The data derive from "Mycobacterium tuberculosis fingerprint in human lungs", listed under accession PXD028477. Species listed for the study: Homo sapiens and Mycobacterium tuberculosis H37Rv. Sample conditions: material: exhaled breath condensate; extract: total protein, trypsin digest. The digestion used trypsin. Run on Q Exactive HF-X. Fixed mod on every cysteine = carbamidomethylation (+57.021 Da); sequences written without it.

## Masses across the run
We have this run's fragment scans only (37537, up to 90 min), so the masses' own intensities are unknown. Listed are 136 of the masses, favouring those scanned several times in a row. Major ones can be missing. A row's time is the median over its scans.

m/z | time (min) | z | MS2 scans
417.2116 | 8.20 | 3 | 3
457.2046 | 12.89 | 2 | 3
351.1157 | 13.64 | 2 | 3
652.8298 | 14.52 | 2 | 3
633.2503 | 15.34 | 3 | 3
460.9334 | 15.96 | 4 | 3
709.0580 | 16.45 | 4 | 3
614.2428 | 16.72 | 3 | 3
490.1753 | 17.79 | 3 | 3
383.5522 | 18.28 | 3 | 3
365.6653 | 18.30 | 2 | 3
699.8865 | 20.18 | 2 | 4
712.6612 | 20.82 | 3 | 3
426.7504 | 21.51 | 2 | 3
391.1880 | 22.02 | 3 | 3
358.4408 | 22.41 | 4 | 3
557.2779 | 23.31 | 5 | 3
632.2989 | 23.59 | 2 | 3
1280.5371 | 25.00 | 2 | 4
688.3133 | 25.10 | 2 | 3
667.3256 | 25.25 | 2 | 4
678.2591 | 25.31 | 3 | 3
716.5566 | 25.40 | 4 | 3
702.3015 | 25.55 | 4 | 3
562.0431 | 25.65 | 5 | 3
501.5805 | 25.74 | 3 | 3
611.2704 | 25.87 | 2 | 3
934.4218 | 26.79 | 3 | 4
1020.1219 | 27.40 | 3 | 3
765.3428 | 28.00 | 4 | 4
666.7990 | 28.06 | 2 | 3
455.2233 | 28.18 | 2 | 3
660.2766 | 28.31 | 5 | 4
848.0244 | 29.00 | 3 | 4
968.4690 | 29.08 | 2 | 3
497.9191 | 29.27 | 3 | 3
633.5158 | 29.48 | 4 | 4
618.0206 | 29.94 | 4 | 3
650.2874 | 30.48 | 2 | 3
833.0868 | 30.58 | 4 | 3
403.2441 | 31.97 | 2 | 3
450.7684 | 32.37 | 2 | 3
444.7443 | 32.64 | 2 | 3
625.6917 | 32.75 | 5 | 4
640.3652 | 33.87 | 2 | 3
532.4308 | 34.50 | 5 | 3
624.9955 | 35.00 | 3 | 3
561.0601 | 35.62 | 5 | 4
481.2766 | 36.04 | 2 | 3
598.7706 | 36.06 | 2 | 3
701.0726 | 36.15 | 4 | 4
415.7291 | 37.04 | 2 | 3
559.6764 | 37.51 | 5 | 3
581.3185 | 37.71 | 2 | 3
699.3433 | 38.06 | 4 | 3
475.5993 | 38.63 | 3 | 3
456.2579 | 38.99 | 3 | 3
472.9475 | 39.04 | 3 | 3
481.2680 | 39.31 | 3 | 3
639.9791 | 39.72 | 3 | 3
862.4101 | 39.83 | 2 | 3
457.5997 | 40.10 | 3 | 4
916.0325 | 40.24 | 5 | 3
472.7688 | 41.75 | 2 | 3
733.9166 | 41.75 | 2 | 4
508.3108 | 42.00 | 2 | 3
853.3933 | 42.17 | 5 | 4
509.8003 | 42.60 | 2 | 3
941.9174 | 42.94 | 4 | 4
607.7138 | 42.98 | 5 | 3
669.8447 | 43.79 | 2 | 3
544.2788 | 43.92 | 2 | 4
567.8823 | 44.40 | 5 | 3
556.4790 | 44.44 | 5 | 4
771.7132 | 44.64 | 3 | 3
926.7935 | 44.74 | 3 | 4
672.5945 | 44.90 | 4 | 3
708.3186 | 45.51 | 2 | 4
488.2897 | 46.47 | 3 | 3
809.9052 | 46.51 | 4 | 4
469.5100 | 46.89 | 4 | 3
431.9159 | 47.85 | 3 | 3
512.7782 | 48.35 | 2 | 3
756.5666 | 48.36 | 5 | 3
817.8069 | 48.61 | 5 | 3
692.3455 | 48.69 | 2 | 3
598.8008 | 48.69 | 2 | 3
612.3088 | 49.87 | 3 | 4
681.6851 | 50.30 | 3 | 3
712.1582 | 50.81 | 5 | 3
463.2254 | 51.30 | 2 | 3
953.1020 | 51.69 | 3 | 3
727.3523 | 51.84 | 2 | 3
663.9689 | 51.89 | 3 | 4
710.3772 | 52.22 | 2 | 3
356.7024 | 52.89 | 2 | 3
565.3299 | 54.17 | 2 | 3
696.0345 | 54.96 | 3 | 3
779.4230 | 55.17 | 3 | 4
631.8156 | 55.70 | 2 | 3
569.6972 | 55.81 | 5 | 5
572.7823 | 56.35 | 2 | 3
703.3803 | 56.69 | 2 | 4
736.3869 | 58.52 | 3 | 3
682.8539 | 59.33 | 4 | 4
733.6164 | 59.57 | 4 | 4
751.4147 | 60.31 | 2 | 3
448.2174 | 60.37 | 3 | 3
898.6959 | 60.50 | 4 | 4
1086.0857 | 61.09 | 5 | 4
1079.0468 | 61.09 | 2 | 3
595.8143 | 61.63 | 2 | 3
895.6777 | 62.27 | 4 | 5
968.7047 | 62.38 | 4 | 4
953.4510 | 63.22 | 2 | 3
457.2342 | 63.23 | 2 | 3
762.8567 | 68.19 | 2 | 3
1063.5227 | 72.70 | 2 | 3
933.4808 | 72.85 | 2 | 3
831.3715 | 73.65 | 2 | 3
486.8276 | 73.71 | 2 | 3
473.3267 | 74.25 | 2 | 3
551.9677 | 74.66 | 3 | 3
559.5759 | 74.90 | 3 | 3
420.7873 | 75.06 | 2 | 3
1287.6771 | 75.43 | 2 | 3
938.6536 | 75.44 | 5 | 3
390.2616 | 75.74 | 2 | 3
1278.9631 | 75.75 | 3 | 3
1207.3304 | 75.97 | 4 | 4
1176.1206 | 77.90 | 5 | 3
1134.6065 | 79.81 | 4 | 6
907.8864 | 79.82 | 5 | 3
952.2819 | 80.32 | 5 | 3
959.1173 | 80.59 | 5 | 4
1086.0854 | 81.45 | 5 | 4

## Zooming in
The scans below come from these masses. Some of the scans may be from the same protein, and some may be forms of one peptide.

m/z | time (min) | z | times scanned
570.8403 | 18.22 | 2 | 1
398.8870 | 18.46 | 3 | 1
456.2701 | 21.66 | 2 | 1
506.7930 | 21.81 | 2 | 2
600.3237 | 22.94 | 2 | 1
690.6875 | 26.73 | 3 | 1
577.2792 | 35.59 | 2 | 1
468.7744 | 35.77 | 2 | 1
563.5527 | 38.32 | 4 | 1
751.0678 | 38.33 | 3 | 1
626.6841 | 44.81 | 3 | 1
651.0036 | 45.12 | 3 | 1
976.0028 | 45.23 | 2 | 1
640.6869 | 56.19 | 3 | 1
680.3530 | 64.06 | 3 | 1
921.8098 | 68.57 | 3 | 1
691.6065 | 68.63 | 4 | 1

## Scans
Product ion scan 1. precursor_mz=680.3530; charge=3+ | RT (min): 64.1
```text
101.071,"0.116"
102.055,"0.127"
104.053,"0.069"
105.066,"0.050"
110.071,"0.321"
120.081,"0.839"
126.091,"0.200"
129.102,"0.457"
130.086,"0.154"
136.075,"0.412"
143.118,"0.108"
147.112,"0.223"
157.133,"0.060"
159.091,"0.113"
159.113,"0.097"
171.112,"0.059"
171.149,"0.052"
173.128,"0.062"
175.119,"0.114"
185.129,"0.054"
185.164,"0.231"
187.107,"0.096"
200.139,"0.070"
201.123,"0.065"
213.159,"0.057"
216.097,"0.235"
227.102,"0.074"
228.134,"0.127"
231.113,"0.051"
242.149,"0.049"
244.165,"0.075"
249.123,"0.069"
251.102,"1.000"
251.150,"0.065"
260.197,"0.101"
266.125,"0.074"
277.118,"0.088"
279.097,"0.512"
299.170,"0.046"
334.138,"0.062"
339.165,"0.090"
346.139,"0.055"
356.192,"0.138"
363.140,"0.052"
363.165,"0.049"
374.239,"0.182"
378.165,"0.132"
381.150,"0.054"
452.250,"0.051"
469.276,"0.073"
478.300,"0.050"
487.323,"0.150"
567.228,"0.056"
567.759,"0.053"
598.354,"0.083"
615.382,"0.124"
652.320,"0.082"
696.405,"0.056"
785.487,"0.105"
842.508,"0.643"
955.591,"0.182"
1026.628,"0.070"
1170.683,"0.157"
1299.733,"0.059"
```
Marked peaks:
101.071 imm Q
102.055 imm E
120.081 imm F
126.091 imm K(ac)-NH3
129.102 y1-H2O
130.086 y1-NH3
136.075 imm Y
143.118 imm K(ac)
147.112 y1
157.133 internal AL-CO
159.113 internal VS-CO
171.112 internal LG
185.129 internal AL
187.107 internal VS
200.139 internal GK[Acetyl]-CO
216.097 internal SQ
228.134 internal GK[Acetyl]
242.149 internal QL
244.165 y4^2
249.123 internal FE-CO
251.102 a2
260.197 y2
277.118 internal FE
279.097 b2
299.170 internal K[Acetyl]Q
334.138 internal FEG
356.192 internal GK[Acetyl]Q
363.165 internal SQF
374.239 y3
378.165 b3
469.276 internal LGK[Acetyl]Q
478.300 y8^2
487.323 y4
598.354 y5-NH3
615.382 y5
785.487 y6
842.508 y7
955.591 y8
1026.628 y9
1170.683 y11
1299.733 y12
Rank 1: DYVSQFEGSALGK[Acetyl]QLNLK 90%

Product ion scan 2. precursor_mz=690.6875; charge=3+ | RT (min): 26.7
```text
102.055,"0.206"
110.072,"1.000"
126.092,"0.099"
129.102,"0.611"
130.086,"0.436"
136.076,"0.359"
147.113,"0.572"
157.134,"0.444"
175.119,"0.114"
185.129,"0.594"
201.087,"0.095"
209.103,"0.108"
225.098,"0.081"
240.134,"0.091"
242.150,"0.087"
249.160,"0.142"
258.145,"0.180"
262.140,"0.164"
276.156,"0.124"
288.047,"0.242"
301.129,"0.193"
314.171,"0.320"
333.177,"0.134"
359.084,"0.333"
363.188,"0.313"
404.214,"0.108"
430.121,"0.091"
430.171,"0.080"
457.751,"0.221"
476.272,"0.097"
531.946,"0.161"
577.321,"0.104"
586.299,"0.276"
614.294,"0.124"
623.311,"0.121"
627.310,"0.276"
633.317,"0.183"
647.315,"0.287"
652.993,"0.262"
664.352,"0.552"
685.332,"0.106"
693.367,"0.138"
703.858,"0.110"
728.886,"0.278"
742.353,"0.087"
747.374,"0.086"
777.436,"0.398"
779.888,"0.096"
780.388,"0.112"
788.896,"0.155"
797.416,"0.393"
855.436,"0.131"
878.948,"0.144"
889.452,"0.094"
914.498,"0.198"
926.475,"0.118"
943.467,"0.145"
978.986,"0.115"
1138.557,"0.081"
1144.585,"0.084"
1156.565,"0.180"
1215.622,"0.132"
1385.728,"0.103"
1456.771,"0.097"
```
Marked peaks:
102.055 imm E
110.072 imm H
126.092 imm K(ac)-NH3
129.102 y1-H2O
130.086 y1-NH3
136.076 imm Y
147.113 y1
157.134 a2
185.129 b2
201.087 internal AE
209.103 internal HA
242.150 internal AK[Acetyl]
258.145 y2-H2O
276.156 y2
301.129 internal YH
314.171 b3
363.188 y3
430.171 internal EYH
457.751 y8^2
476.272 y4
577.321 y5
586.299 a5
614.294 b5
647.315 b11^2
652.993 y17^3
664.352 y6
685.332 b6
693.367 y12^2
703.858 b12^2
728.886 y13^2
747.374 b13^2
777.436 y7
788.896 b14-H2O^2
797.416 y14^2
855.436 b7
878.948 y15^2
914.498 y8
926.475 b8
943.467 y16^2
978.986 y17^2
1138.557 b10-H2O
1144.585 y10
1156.565 b10
1215.622 y11
1385.728 y12
1456.771 y13
Rank 1: LAEYHAK[Acetyl]ATEHLSTLSEK 90%

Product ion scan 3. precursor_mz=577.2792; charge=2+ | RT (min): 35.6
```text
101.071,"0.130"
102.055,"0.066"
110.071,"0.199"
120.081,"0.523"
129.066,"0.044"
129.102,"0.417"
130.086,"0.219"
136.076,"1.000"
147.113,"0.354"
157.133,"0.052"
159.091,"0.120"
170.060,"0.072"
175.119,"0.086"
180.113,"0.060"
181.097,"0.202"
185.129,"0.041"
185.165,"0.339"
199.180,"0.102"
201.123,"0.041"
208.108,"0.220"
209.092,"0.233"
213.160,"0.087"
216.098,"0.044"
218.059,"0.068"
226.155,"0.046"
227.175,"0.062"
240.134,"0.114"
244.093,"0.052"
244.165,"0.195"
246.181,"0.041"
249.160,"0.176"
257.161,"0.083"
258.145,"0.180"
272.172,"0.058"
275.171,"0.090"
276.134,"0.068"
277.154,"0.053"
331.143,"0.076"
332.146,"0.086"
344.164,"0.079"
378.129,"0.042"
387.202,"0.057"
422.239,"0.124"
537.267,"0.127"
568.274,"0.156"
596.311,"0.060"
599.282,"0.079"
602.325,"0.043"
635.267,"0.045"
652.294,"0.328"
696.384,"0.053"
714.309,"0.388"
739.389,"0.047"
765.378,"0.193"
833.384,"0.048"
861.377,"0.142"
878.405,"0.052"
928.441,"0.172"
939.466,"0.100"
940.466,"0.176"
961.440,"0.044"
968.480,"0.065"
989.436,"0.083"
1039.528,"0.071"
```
Marked peaks:
101.071 a1
120.081 imm F
129.102 y1-H2O
130.086 y1-NH3
136.076 imm Y
147.113 y1
208.108 b2-H2O
209.092 b2-NH3
249.160 internal YL-CO
257.161 y2-H2O
258.145 y2-NH3
275.171 y2
276.134 internal FQ
277.154 internal YL
378.129 internal DDF
422.239 y3
537.267 y4
568.274 parent-H2O^2
599.282 b5-H2O
635.267 y5-NH3
652.294 y5
714.309 b6-H2O
765.378 y6
861.377 b7-H2O
928.441 y7
989.436 b8-H2O
Rank 1: QPYLDDFQK 99%

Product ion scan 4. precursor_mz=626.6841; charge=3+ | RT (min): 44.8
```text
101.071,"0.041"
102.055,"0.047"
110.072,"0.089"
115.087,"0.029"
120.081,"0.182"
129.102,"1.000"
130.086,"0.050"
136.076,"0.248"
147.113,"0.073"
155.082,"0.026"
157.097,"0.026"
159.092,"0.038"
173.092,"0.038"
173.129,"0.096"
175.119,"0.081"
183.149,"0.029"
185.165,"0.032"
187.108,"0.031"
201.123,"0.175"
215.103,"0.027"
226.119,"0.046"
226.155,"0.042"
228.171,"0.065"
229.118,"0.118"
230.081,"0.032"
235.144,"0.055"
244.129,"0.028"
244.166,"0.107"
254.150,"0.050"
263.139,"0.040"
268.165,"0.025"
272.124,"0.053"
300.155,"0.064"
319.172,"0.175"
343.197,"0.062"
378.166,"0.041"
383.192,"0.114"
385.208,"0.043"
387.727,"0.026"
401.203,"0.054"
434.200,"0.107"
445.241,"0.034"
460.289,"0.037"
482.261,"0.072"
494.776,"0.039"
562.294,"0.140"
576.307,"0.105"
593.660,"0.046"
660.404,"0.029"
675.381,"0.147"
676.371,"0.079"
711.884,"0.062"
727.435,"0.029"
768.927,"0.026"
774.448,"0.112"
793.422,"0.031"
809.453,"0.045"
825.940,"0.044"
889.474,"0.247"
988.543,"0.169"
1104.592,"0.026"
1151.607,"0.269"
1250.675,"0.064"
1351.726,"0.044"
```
Marked peaks:
136.076 imm Y
155.082 internal AT-H2O
173.092 internal AT
173.129 internal TV-CO
175.119 y1
187.108 internal VD-CO
201.123 internal TV
215.103 internal VD
228.171 b2
229.118 internal DL
235.144 internal VY-CO
244.129 internal KD
263.139 internal VY
300.155 internal DLA
319.172 y3
343.197 b3
378.166 internal YVD
387.727 y7^2
401.203 internal DLAT
434.200 y4
445.241 y8^2
494.776 y9^2
562.294 y5
576.307 y10^2
593.660 y16^3
675.381 y6
676.371 y12^2
711.884 y13^2
727.435 b7
774.448 y7
825.940 y15^2
889.474 y8
988.543 y9
1104.592 b10
1151.607 y10
1250.675 y11
1351.726 y12
Rank 1: VKDLATVYVDVLKDSGR 99%

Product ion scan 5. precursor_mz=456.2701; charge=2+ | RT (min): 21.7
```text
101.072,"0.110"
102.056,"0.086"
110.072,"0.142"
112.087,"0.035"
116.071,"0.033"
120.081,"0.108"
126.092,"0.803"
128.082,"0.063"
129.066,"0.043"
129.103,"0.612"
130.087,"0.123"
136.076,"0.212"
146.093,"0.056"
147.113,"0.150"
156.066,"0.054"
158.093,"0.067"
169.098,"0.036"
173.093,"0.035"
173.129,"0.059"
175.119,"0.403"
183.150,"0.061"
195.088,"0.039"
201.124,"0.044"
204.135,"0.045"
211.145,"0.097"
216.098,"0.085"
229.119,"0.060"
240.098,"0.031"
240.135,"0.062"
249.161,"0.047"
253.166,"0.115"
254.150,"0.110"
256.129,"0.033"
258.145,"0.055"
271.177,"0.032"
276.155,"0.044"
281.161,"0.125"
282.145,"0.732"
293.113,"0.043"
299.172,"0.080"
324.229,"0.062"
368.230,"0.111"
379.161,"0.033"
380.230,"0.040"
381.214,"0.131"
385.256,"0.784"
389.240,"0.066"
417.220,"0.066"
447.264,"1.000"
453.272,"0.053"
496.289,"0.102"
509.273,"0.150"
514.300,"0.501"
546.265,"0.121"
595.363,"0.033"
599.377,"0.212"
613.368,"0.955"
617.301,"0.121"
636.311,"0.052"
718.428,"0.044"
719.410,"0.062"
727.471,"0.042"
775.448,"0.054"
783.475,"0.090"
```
Marked peaks:
101.072 a1
102.056 imm E
112.087 imm R-NH3
126.092 imm K(ac)-NH3
158.093 y1-NH3
175.119 y1
183.150 internal PL-CO
201.124 internal VE-CO
211.145 internal PL
229.119 internal VE
271.177 a2
281.161 b2-H2O
282.145 b2-NH3
299.172 b2
368.230 y3-NH3
380.230 b3-H2O
381.214 b3-NH3
385.256 y3
447.264 parent-H2O^2
496.289 y4-H2O
509.273 b4-H2O
514.300 y4
595.363 y5-H2O
613.368 y5
719.410 b6-H2O
783.475 y6
Rank 1: QK[Acetyl]VEPLR 90%

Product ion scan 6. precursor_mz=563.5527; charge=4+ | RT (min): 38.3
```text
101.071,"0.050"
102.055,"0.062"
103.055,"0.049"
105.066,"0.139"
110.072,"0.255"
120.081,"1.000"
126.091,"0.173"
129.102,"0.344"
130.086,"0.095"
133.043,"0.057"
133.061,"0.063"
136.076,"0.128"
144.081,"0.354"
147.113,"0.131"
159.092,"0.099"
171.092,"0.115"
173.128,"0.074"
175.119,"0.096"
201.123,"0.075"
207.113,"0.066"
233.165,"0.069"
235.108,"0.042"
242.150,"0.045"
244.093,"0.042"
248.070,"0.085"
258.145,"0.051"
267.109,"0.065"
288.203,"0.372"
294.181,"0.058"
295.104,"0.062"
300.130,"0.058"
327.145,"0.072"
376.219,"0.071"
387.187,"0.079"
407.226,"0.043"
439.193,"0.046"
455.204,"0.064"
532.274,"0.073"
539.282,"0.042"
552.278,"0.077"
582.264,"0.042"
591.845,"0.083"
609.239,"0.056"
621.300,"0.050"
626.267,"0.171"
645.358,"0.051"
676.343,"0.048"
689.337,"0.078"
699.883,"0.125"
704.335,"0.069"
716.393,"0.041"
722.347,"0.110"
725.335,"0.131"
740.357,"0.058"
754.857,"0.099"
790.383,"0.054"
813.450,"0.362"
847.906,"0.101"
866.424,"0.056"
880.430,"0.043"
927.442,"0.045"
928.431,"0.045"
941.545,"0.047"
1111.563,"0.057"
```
Marked peaks:
102.055 imm E
110.072 imm H
126.091 imm K(ac)-NH3
175.119 y1
288.203 y2
387.187 internal SEK[Acetyl]
407.226 y7^2
439.193 b4
532.274 y4
552.278 b5
591.845 y10^2
621.300 b6-H2O
645.358 y5
699.883 y12^2
716.393 y6
722.347 b7-H2O
740.357 b7
813.450 y7
941.545 y8
Rank 1: ATEHLSTLSEK[Acetyl]AKPALEDLR 75% / ATEHLSTLSEKAK[Acetyl]PALEDLR 15%
Too few site-determining ions to place the modification firmly.

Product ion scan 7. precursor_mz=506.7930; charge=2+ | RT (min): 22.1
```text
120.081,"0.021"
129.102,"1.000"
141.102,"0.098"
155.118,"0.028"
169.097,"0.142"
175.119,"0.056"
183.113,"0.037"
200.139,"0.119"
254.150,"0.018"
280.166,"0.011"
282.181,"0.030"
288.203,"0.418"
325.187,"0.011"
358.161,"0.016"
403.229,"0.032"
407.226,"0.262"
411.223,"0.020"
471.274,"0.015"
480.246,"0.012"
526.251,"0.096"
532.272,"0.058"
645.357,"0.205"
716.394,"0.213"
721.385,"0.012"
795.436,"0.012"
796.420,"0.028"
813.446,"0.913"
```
Marked peaks:
141.102 internal PA-CO
169.097 internal PA
175.119 y1
183.113 b2-NH3
200.139 b2
280.166 b3-NH3
282.181 internal PAL
288.203 y2
358.161 internal LED
403.229 y3
407.226 y7^2
411.223 b8-NH3^2
471.274 y8^2
526.251 internal PALED
532.272 y4
645.357 y5
716.394 y6
795.436 y7-H2O
796.420 y7-NH3
813.446 y7
Rank 1: AKPALEDLR 99%

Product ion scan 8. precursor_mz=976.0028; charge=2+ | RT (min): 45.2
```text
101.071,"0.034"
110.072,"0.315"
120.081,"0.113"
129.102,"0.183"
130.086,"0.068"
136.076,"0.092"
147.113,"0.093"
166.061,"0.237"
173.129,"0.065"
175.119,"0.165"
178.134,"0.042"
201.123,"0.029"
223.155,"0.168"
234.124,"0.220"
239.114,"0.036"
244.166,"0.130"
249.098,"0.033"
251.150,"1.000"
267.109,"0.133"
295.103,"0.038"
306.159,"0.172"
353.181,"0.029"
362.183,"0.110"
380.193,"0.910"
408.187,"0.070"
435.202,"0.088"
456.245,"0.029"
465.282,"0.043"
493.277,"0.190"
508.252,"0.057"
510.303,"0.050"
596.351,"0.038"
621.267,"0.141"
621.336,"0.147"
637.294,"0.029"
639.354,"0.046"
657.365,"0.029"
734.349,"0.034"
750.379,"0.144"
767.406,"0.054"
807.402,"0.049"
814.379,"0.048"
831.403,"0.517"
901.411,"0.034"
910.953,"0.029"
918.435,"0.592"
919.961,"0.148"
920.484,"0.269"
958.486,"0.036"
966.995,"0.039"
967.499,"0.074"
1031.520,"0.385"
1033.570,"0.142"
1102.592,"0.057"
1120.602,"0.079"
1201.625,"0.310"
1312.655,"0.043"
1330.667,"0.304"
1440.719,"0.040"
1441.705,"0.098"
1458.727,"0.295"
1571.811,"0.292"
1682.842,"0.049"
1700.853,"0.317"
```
Marked peaks:
101.071 imm Q
110.072 imm H
173.129 internal LS-CO
175.119 y1
201.123 internal LS
223.155 a2
239.114 internal HE-CO
249.098 internal HE-H2O
251.150 b2
267.109 internal HE
306.159 y2
362.183 b3-H2O
380.193 b3
435.202 y3
465.282 a4
493.277 b4
508.252 internal HELQ
621.267 y5
621.336 b5
657.365 b11-NH3^2
734.349 y6
750.379 b6
814.379 y7-NH3
831.403 y7
901.411 y8-NH3
910.953 y15-NH3^2
918.435 y8
920.484 b7
966.995 parent-H2O^2
967.499 parent-H2O^2 M+1
1031.520 y9
1033.570 b8
1102.592 b9-H2O
1120.602 b9
1201.625 y10
1312.655 y11-H2O
1330.667 y11
1440.719 y12-H2O
1441.705 y12-NH3
1458.727 y12
1571.811 y13
1682.842 y14-H2O
1700.853 y14
Rank 1: LHELQEK[Acetyl]LSPLGEEMR 90%

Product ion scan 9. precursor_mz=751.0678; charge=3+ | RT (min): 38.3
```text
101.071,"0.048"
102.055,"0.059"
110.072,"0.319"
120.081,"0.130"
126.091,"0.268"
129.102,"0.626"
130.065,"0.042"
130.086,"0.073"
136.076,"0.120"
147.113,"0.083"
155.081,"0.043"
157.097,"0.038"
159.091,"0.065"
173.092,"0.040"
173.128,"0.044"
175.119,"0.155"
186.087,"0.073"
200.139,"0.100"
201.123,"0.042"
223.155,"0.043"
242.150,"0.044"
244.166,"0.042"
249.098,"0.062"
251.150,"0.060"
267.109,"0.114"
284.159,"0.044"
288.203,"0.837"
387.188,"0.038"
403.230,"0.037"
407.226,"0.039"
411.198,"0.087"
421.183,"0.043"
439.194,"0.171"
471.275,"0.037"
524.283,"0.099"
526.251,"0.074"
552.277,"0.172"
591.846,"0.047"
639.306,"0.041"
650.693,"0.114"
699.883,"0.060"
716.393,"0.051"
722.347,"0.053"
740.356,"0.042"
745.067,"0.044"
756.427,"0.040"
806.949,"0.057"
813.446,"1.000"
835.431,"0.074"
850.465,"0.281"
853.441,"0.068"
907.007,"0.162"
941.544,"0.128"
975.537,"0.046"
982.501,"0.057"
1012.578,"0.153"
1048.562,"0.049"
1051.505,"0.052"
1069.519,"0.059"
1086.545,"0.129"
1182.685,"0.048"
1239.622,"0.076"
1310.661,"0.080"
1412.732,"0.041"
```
Against scan 7, this peptide measures about 1238.61 Da heavier. The peaks in common include scan 7's y1, y2, y3, y6, y7, y7^2 and y8^2.
Marked peaks:
102.055 imm E
110.072 imm H
126.091 imm K(ac)-NH3
155.081 b2-H2O
173.092 b2
173.128 internal LS-CO
175.119 y1
200.139 internal AK
201.123 internal LS
223.155 internal HL-CO
242.150 internal K[Acetyl]A
249.098 internal EH-H2O
251.150 internal HL
267.109 internal EH
288.203 y2
387.188 internal SEK[Acetyl]
403.230 y3
407.226 y7^2
411.198 a4
421.183 b4-H2O
439.194 b4
471.275 y8^2
524.283 a5
526.251 b10-H2O^2
552.277 b5
591.846 y10^2
639.306 b6
650.693 y17^3
699.883 y12^2
716.393 y6
722.347 b7-H2O
740.356 b7
745.067 parent-H2O^3
756.427 y13^2
806.949 y14^2
813.446 y7
835.431 b8-H2O
850.465 y15^2
853.441 b8
907.007 y16^2
941.544 y8
975.537 y17^2
982.501 b18^2
1012.578 y9
1051.505 b10-H2O
1069.519 b10
1182.685 y10
1239.622 b11
1310.661 b12
Rank 1: ATEHLSTLSEK[Acetyl]AKPALEDLR 90%

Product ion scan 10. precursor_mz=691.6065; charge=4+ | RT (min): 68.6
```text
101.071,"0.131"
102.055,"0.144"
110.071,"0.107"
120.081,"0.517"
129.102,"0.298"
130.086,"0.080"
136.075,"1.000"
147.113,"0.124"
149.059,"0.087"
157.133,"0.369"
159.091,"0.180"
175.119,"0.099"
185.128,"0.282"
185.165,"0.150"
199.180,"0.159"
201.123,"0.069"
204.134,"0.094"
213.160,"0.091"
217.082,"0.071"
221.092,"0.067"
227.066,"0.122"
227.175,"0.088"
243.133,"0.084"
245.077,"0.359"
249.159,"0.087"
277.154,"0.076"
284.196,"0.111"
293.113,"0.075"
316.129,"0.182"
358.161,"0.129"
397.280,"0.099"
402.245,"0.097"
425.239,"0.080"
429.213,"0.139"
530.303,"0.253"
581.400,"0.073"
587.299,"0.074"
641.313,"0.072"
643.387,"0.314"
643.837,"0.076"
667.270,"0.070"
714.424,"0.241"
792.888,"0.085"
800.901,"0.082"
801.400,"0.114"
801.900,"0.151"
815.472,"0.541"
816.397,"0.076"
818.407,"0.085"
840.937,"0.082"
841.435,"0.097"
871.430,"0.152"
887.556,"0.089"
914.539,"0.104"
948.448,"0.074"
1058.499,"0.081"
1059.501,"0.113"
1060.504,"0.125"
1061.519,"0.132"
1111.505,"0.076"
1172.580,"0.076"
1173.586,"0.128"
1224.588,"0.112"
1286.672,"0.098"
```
Marked peaks:
101.071 imm Q
102.055 imm E
120.081 imm F
136.075 imm Y
175.119 y1
402.245 y3
530.303 y4
643.387 y5
714.424 y6
801.400 b7-H2O
815.472 y7
914.539 y8
948.448 b8
1172.580 b20-H2O^2
1224.588 b10
Rank 1: IPSKMDFELYLGYEYVTALQNLR 90%

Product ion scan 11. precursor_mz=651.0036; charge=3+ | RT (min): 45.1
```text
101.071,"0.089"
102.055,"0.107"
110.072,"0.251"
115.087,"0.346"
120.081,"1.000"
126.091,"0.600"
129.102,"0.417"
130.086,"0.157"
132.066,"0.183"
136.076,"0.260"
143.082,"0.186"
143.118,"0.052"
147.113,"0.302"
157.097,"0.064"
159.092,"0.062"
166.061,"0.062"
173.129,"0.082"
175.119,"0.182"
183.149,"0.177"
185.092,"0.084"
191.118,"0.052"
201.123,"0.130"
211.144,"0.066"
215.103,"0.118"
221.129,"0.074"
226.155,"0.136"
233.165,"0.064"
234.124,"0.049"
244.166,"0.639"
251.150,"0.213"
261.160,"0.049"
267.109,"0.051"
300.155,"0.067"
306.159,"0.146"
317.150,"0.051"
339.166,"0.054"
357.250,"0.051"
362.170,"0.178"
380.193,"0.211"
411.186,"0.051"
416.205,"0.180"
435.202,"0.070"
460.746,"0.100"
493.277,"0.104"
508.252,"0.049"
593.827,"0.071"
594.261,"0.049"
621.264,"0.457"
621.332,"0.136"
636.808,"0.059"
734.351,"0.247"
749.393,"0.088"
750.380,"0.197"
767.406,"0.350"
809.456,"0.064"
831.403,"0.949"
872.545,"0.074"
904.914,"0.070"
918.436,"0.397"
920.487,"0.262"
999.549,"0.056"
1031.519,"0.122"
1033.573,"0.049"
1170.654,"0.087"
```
Same neutral mass as scan 8, at another charge and at about the same time. Recurring here: that scan's y1, y2, y3, y5, y6, y7, y8 and y9.
Marked peaks:
101.071 imm Q
102.055 imm E
110.072 imm H
126.091 imm K(ac)-NH3
143.118 imm K(ac)
175.119 y1
251.150 b2
300.155 internal LGE
306.159 y2
380.193 b3
416.205 y7^2
435.202 y3
460.746 b7^2
493.277 b4
508.252 internal HELQ
621.264 y5
621.332 b5
734.351 y6
750.380 b6
831.403 y7
918.436 y8
920.487 b7
1031.519 y9
1033.573 b8
Rank 1: LHELQEK[Acetyl]LSPLGEEMR 90%

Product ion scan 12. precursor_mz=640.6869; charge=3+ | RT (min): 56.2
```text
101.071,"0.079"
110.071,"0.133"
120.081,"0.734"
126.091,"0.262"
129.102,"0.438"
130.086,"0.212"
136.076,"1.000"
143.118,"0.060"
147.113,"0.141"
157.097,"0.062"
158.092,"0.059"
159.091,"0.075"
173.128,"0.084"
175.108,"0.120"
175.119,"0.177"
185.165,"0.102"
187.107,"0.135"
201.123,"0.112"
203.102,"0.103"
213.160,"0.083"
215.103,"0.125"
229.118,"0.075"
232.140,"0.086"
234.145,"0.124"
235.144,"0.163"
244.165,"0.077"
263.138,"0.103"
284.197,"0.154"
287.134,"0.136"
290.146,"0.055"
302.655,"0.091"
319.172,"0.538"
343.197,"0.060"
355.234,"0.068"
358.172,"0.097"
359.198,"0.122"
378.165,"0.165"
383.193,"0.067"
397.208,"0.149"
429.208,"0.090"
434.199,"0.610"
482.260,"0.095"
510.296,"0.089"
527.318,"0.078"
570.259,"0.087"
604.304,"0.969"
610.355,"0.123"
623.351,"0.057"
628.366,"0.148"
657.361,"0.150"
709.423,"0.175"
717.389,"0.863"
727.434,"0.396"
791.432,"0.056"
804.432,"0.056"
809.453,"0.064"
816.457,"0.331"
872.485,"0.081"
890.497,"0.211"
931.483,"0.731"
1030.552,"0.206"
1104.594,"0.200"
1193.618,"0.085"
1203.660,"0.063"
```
Against scan 4, the neutral mass is about 42.01 Da heavier. Recurring here: scan 4's b3, b7, b10, y1, y3 and y4. Shifted by that mass: scan 4's y5 to 604.304, y6 to 717.389, y7 to 816.457, y8 to 931.483, y9 to 1030.552.
Marked peaks:
126.091 imm K(ac)-NH3
136.076 imm Y
143.118 imm K(ac)
158.092 y1-NH3
173.128 internal TV-CO
175.119 y1
185.165 internal VL-CO
187.107 internal VD-CO
201.123 internal TV
213.160 internal VL
215.103 internal VD
229.118 internal DL
232.140 y2
235.144 internal VY-CO
263.138 internal VY
284.197 internal LK[Acetyl]
302.655 y5^2
319.172 y3
343.197 b3
359.198 y6^2
378.165 internal YVD
434.199 y4
510.296 b5-NH3
527.318 b5
604.304 y5
610.355 b6-H2O
628.366 b6
709.423 b7-H2O
717.389 y6
727.434 b7
816.457 y7
872.485 b8-H2O
890.497 b8
931.483 y8
1030.552 y9
1104.594 b10
1193.618 y10
1203.660 b11
Rank 1: VKDLATVYVDVLK[Acetyl]DSGR 90%

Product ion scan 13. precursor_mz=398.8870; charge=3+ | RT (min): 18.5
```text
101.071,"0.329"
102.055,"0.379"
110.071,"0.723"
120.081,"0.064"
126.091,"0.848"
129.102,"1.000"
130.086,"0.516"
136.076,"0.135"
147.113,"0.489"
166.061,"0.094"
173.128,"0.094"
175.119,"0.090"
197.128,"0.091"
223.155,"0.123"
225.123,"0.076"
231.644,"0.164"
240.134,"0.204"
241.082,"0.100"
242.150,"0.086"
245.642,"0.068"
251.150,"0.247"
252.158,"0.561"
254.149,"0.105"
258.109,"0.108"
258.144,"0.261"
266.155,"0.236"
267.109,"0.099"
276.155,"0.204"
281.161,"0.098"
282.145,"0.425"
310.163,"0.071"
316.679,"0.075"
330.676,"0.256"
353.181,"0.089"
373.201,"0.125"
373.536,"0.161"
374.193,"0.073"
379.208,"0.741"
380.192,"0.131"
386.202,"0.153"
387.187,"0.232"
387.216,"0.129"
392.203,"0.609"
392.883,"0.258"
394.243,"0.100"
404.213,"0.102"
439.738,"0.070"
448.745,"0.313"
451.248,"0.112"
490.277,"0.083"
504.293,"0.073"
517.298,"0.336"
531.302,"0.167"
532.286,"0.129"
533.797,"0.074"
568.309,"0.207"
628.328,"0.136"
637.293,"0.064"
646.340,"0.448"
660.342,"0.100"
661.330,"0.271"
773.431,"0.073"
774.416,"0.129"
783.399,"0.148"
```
Marked peaks:
101.071 a1
102.055 imm E
110.071 imm H
126.091 imm K(ac)-NH3
129.102 y1-H2O
130.086 y1-NH3
147.113 y1
223.155 internal LH-CO
242.150 internal LQ
251.150 internal LH
258.109 internal QE
258.144 y2-H2O
266.155 b4-H2O^2
267.109 internal HE
276.155 y2
281.161 b2-H2O
282.145 b2-NH3
330.676 b5-H2O^2
380.192 internal LHE
386.202 y3-H2O
387.187 y3-NH3
387.216 b6-H2O^2
392.203 y6^2
392.883 parent-H2O^3
394.243 b3-H2O
404.213 y3
439.738 y7-H2O^2
448.745 y7^2
451.248 b7-H2O^2
517.298 y4
531.302 b4-H2O
532.286 b4-NH3
533.797 y8^2
628.328 y5-H2O
646.340 y5
660.342 b5-H2O
661.330 b5-NH3
773.431 b6-H2O
774.416 b6-NH3
783.399 y6
Rank 1: QK[Acetyl]LHELQEK 90%

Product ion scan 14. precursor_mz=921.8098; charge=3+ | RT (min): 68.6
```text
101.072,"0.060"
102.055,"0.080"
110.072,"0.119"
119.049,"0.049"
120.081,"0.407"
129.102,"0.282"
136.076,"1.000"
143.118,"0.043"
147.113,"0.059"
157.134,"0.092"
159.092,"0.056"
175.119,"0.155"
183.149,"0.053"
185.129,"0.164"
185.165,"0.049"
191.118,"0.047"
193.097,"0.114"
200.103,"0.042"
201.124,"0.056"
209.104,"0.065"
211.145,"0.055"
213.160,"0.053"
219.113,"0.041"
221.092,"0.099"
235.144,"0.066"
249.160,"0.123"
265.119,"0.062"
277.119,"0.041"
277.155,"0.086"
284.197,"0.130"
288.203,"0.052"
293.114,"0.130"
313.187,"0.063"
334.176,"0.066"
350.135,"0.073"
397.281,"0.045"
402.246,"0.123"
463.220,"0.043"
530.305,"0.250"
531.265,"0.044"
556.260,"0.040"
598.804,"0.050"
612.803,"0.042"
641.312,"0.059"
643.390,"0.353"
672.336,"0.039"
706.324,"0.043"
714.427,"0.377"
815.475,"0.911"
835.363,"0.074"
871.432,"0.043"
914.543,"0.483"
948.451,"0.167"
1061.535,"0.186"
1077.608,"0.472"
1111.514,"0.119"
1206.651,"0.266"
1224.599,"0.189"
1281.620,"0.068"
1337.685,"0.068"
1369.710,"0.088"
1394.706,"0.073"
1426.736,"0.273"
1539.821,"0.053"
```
The same neutral mass as scan 10, at another charge and at about the same time. Shared peaks include scan 10's b10, y1, y3, y4, y5, y6, y7 and y8.
Marked peaks:
101.072 imm Q
102.055 imm E
120.081 imm F
136.076 imm Y
157.134 internal AL-CO
175.119 y1
183.149 a2
185.129 internal AL
193.097 internal GY-CO
201.124 internal VT
211.145 b2
221.092 internal GY
249.160 internal LY-CO
265.119 internal YE-CO
277.119 internal FE
277.155 internal LY
288.203 y2
293.114 internal YE
313.187 internal PSK
334.176 internal YLG
350.135 internal GYE
402.246 y3
463.220 internal LGYE
530.305 y4
612.803 b10^2
643.390 y5
672.336 b6
706.324 internal PSKMDF
714.427 y6
815.475 y7
914.543 y8
948.451 b8
1061.535 b9
1077.608 y9
1206.651 y10
1224.599 b10
1337.685 b11
1369.710 y11
1394.706 b12
1426.736 y12
1539.821 y13
Rank 1: IPSKMDFELYLGYEYVTALQNLR 99%

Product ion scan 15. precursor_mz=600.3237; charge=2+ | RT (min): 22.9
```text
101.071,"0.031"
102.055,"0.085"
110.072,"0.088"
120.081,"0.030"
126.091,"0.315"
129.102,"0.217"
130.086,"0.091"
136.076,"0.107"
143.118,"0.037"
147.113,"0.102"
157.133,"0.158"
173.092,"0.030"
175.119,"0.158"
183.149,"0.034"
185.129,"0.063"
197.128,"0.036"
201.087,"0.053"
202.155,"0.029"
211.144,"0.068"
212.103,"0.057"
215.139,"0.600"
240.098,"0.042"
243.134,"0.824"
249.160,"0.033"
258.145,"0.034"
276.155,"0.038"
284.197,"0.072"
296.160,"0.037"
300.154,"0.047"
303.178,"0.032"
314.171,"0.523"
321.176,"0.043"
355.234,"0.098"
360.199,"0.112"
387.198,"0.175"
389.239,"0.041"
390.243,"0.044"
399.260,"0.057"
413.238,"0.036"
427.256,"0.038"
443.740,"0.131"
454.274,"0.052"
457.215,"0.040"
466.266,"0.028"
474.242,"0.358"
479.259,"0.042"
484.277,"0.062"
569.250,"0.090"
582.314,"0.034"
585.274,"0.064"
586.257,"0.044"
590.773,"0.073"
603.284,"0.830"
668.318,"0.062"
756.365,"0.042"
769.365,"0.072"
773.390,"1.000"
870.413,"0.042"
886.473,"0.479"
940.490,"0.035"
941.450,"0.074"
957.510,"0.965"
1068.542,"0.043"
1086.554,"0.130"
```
Marked peaks:
102.055 imm E
126.091 imm K(ac)-NH3
143.118 imm K(ac)
157.133 internal AL-CO
173.092 internal EA-CO
175.119 y1
185.129 internal AL
201.087 internal EA
215.139 a2
243.134 b2
284.197 internal LK[Acetyl]
296.160 b3-H2O
300.154 internal K[Acetyl]E
303.178 y3
314.171 b3
355.234 internal ALK[Acetyl]
360.199 y4
387.198 y7^2
399.260 a4
413.238 internal LK[Acetyl]E
427.256 b4
443.740 y8^2
457.215 y5-NH3
474.242 y5
479.259 y9^2
484.277 internal EALK[Acetyl]
585.274 y6-H2O
586.257 y6-NH3
603.284 y6
756.365 y7-NH3
773.390 y7
886.473 y8
940.490 y9-NH3
957.510 y9
1068.542 y10-H2O
1086.554 y10
Rank 1: LEALK[Acetyl]ENGGAR 90%

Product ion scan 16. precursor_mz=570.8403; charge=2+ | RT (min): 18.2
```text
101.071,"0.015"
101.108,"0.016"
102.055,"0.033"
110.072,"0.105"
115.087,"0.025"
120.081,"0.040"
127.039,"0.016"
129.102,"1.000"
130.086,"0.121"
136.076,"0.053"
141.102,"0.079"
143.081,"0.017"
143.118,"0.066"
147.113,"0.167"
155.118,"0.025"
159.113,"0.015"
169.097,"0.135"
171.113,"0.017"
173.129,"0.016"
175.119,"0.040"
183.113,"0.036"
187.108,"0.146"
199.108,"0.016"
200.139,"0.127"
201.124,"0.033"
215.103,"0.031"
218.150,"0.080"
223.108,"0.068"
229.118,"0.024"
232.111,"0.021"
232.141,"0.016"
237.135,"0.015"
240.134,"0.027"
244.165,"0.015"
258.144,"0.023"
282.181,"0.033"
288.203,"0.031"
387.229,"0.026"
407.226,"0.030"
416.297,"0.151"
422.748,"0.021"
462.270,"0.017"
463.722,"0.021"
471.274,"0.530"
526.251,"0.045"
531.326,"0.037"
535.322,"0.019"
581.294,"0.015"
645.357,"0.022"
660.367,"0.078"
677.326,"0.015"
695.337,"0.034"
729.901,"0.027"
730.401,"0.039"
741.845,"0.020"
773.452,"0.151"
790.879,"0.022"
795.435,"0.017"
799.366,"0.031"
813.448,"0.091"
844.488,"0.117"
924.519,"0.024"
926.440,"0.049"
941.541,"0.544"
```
Marked peaks: none made
Rank 1: no peptide assigned

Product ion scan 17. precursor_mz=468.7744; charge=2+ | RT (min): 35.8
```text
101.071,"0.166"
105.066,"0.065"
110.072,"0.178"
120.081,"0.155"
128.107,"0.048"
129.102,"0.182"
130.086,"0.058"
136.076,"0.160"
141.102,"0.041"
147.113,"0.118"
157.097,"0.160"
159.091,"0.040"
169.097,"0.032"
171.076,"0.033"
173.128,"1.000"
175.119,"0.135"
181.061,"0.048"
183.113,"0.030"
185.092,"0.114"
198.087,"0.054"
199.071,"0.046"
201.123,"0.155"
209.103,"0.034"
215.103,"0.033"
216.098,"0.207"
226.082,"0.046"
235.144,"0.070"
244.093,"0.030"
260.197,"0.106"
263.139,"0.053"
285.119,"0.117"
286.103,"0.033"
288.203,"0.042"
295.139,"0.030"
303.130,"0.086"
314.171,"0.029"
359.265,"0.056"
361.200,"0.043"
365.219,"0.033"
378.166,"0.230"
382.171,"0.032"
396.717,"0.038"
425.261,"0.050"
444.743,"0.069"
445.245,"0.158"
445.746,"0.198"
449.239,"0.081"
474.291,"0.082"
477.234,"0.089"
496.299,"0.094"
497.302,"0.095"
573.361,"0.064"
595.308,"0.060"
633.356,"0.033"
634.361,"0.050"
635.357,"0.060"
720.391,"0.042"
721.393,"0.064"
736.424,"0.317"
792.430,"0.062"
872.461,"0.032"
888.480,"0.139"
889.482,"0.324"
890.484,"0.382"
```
Marked peaks:
129.102 y1-H2O
130.086 y1-NH3
136.076 imm Y
147.113 y1
173.128 a2
183.113 b2-H2O
201.123 b2
260.197 y2
314.171 internal VDV
359.265 y3
378.166 internal YVD
445.245 b4-H2O
474.291 y4
477.234 internal VYVD
573.361 y5
736.424 y6
Rank 1: TVYVDVLK 99%

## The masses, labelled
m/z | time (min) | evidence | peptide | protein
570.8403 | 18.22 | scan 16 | unknown | -
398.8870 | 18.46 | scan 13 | QK[Acetyl]LHELQEK | APOA1
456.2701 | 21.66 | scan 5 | QK[Acetyl]VEPLR | APOA1
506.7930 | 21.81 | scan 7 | AKPALEDLR | APOA1
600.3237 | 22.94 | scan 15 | LEALK[Acetyl]ENGGAR | APOA1
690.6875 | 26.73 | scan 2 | LAEYHAK[Acetyl]ATEHLSTLSEK | APOA1
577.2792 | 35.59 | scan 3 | QPYLDDFQK | APOA1
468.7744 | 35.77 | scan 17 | TVYVDVLK | APOA1
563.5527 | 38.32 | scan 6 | ATEHLSTLSEK[Acetyl]AKPALEDLR (site uncertain) | APOA1
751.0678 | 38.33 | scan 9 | ATEHLSTLSEK[Acetyl]AKPALEDLR | APOA1
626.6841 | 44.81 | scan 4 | VKDLATVYVDVLKDSGR | APOA1
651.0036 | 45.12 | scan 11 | LHELQEK[Acetyl]LSPLGEEMR | APOA1
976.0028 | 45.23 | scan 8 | LHELQEK[Acetyl]LSPLGEEMR | APOA1
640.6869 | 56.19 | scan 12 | VKDLATVYVDVLK[Acetyl]DSGR | APOA1
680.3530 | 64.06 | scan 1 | DYVSQFEGSALGK[Acetyl]QLNLK | APOA1
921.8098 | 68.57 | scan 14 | IPSKMDFELYLGYEYVTALQNLR | -
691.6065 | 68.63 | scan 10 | IPSKMDFELYLGYEYVTALQNLR | -

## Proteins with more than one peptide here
- Scans 1, 2, 3, 4, 5, 6, 7, 8, 9, 11, 12, 13, 15 and 17: 11 peptides of Apolipoprotein A-I (APOA1, P02647). These scans cover residues 35-69, 122-130, 141-147, 156-173 and 202-239 of its 267 residues.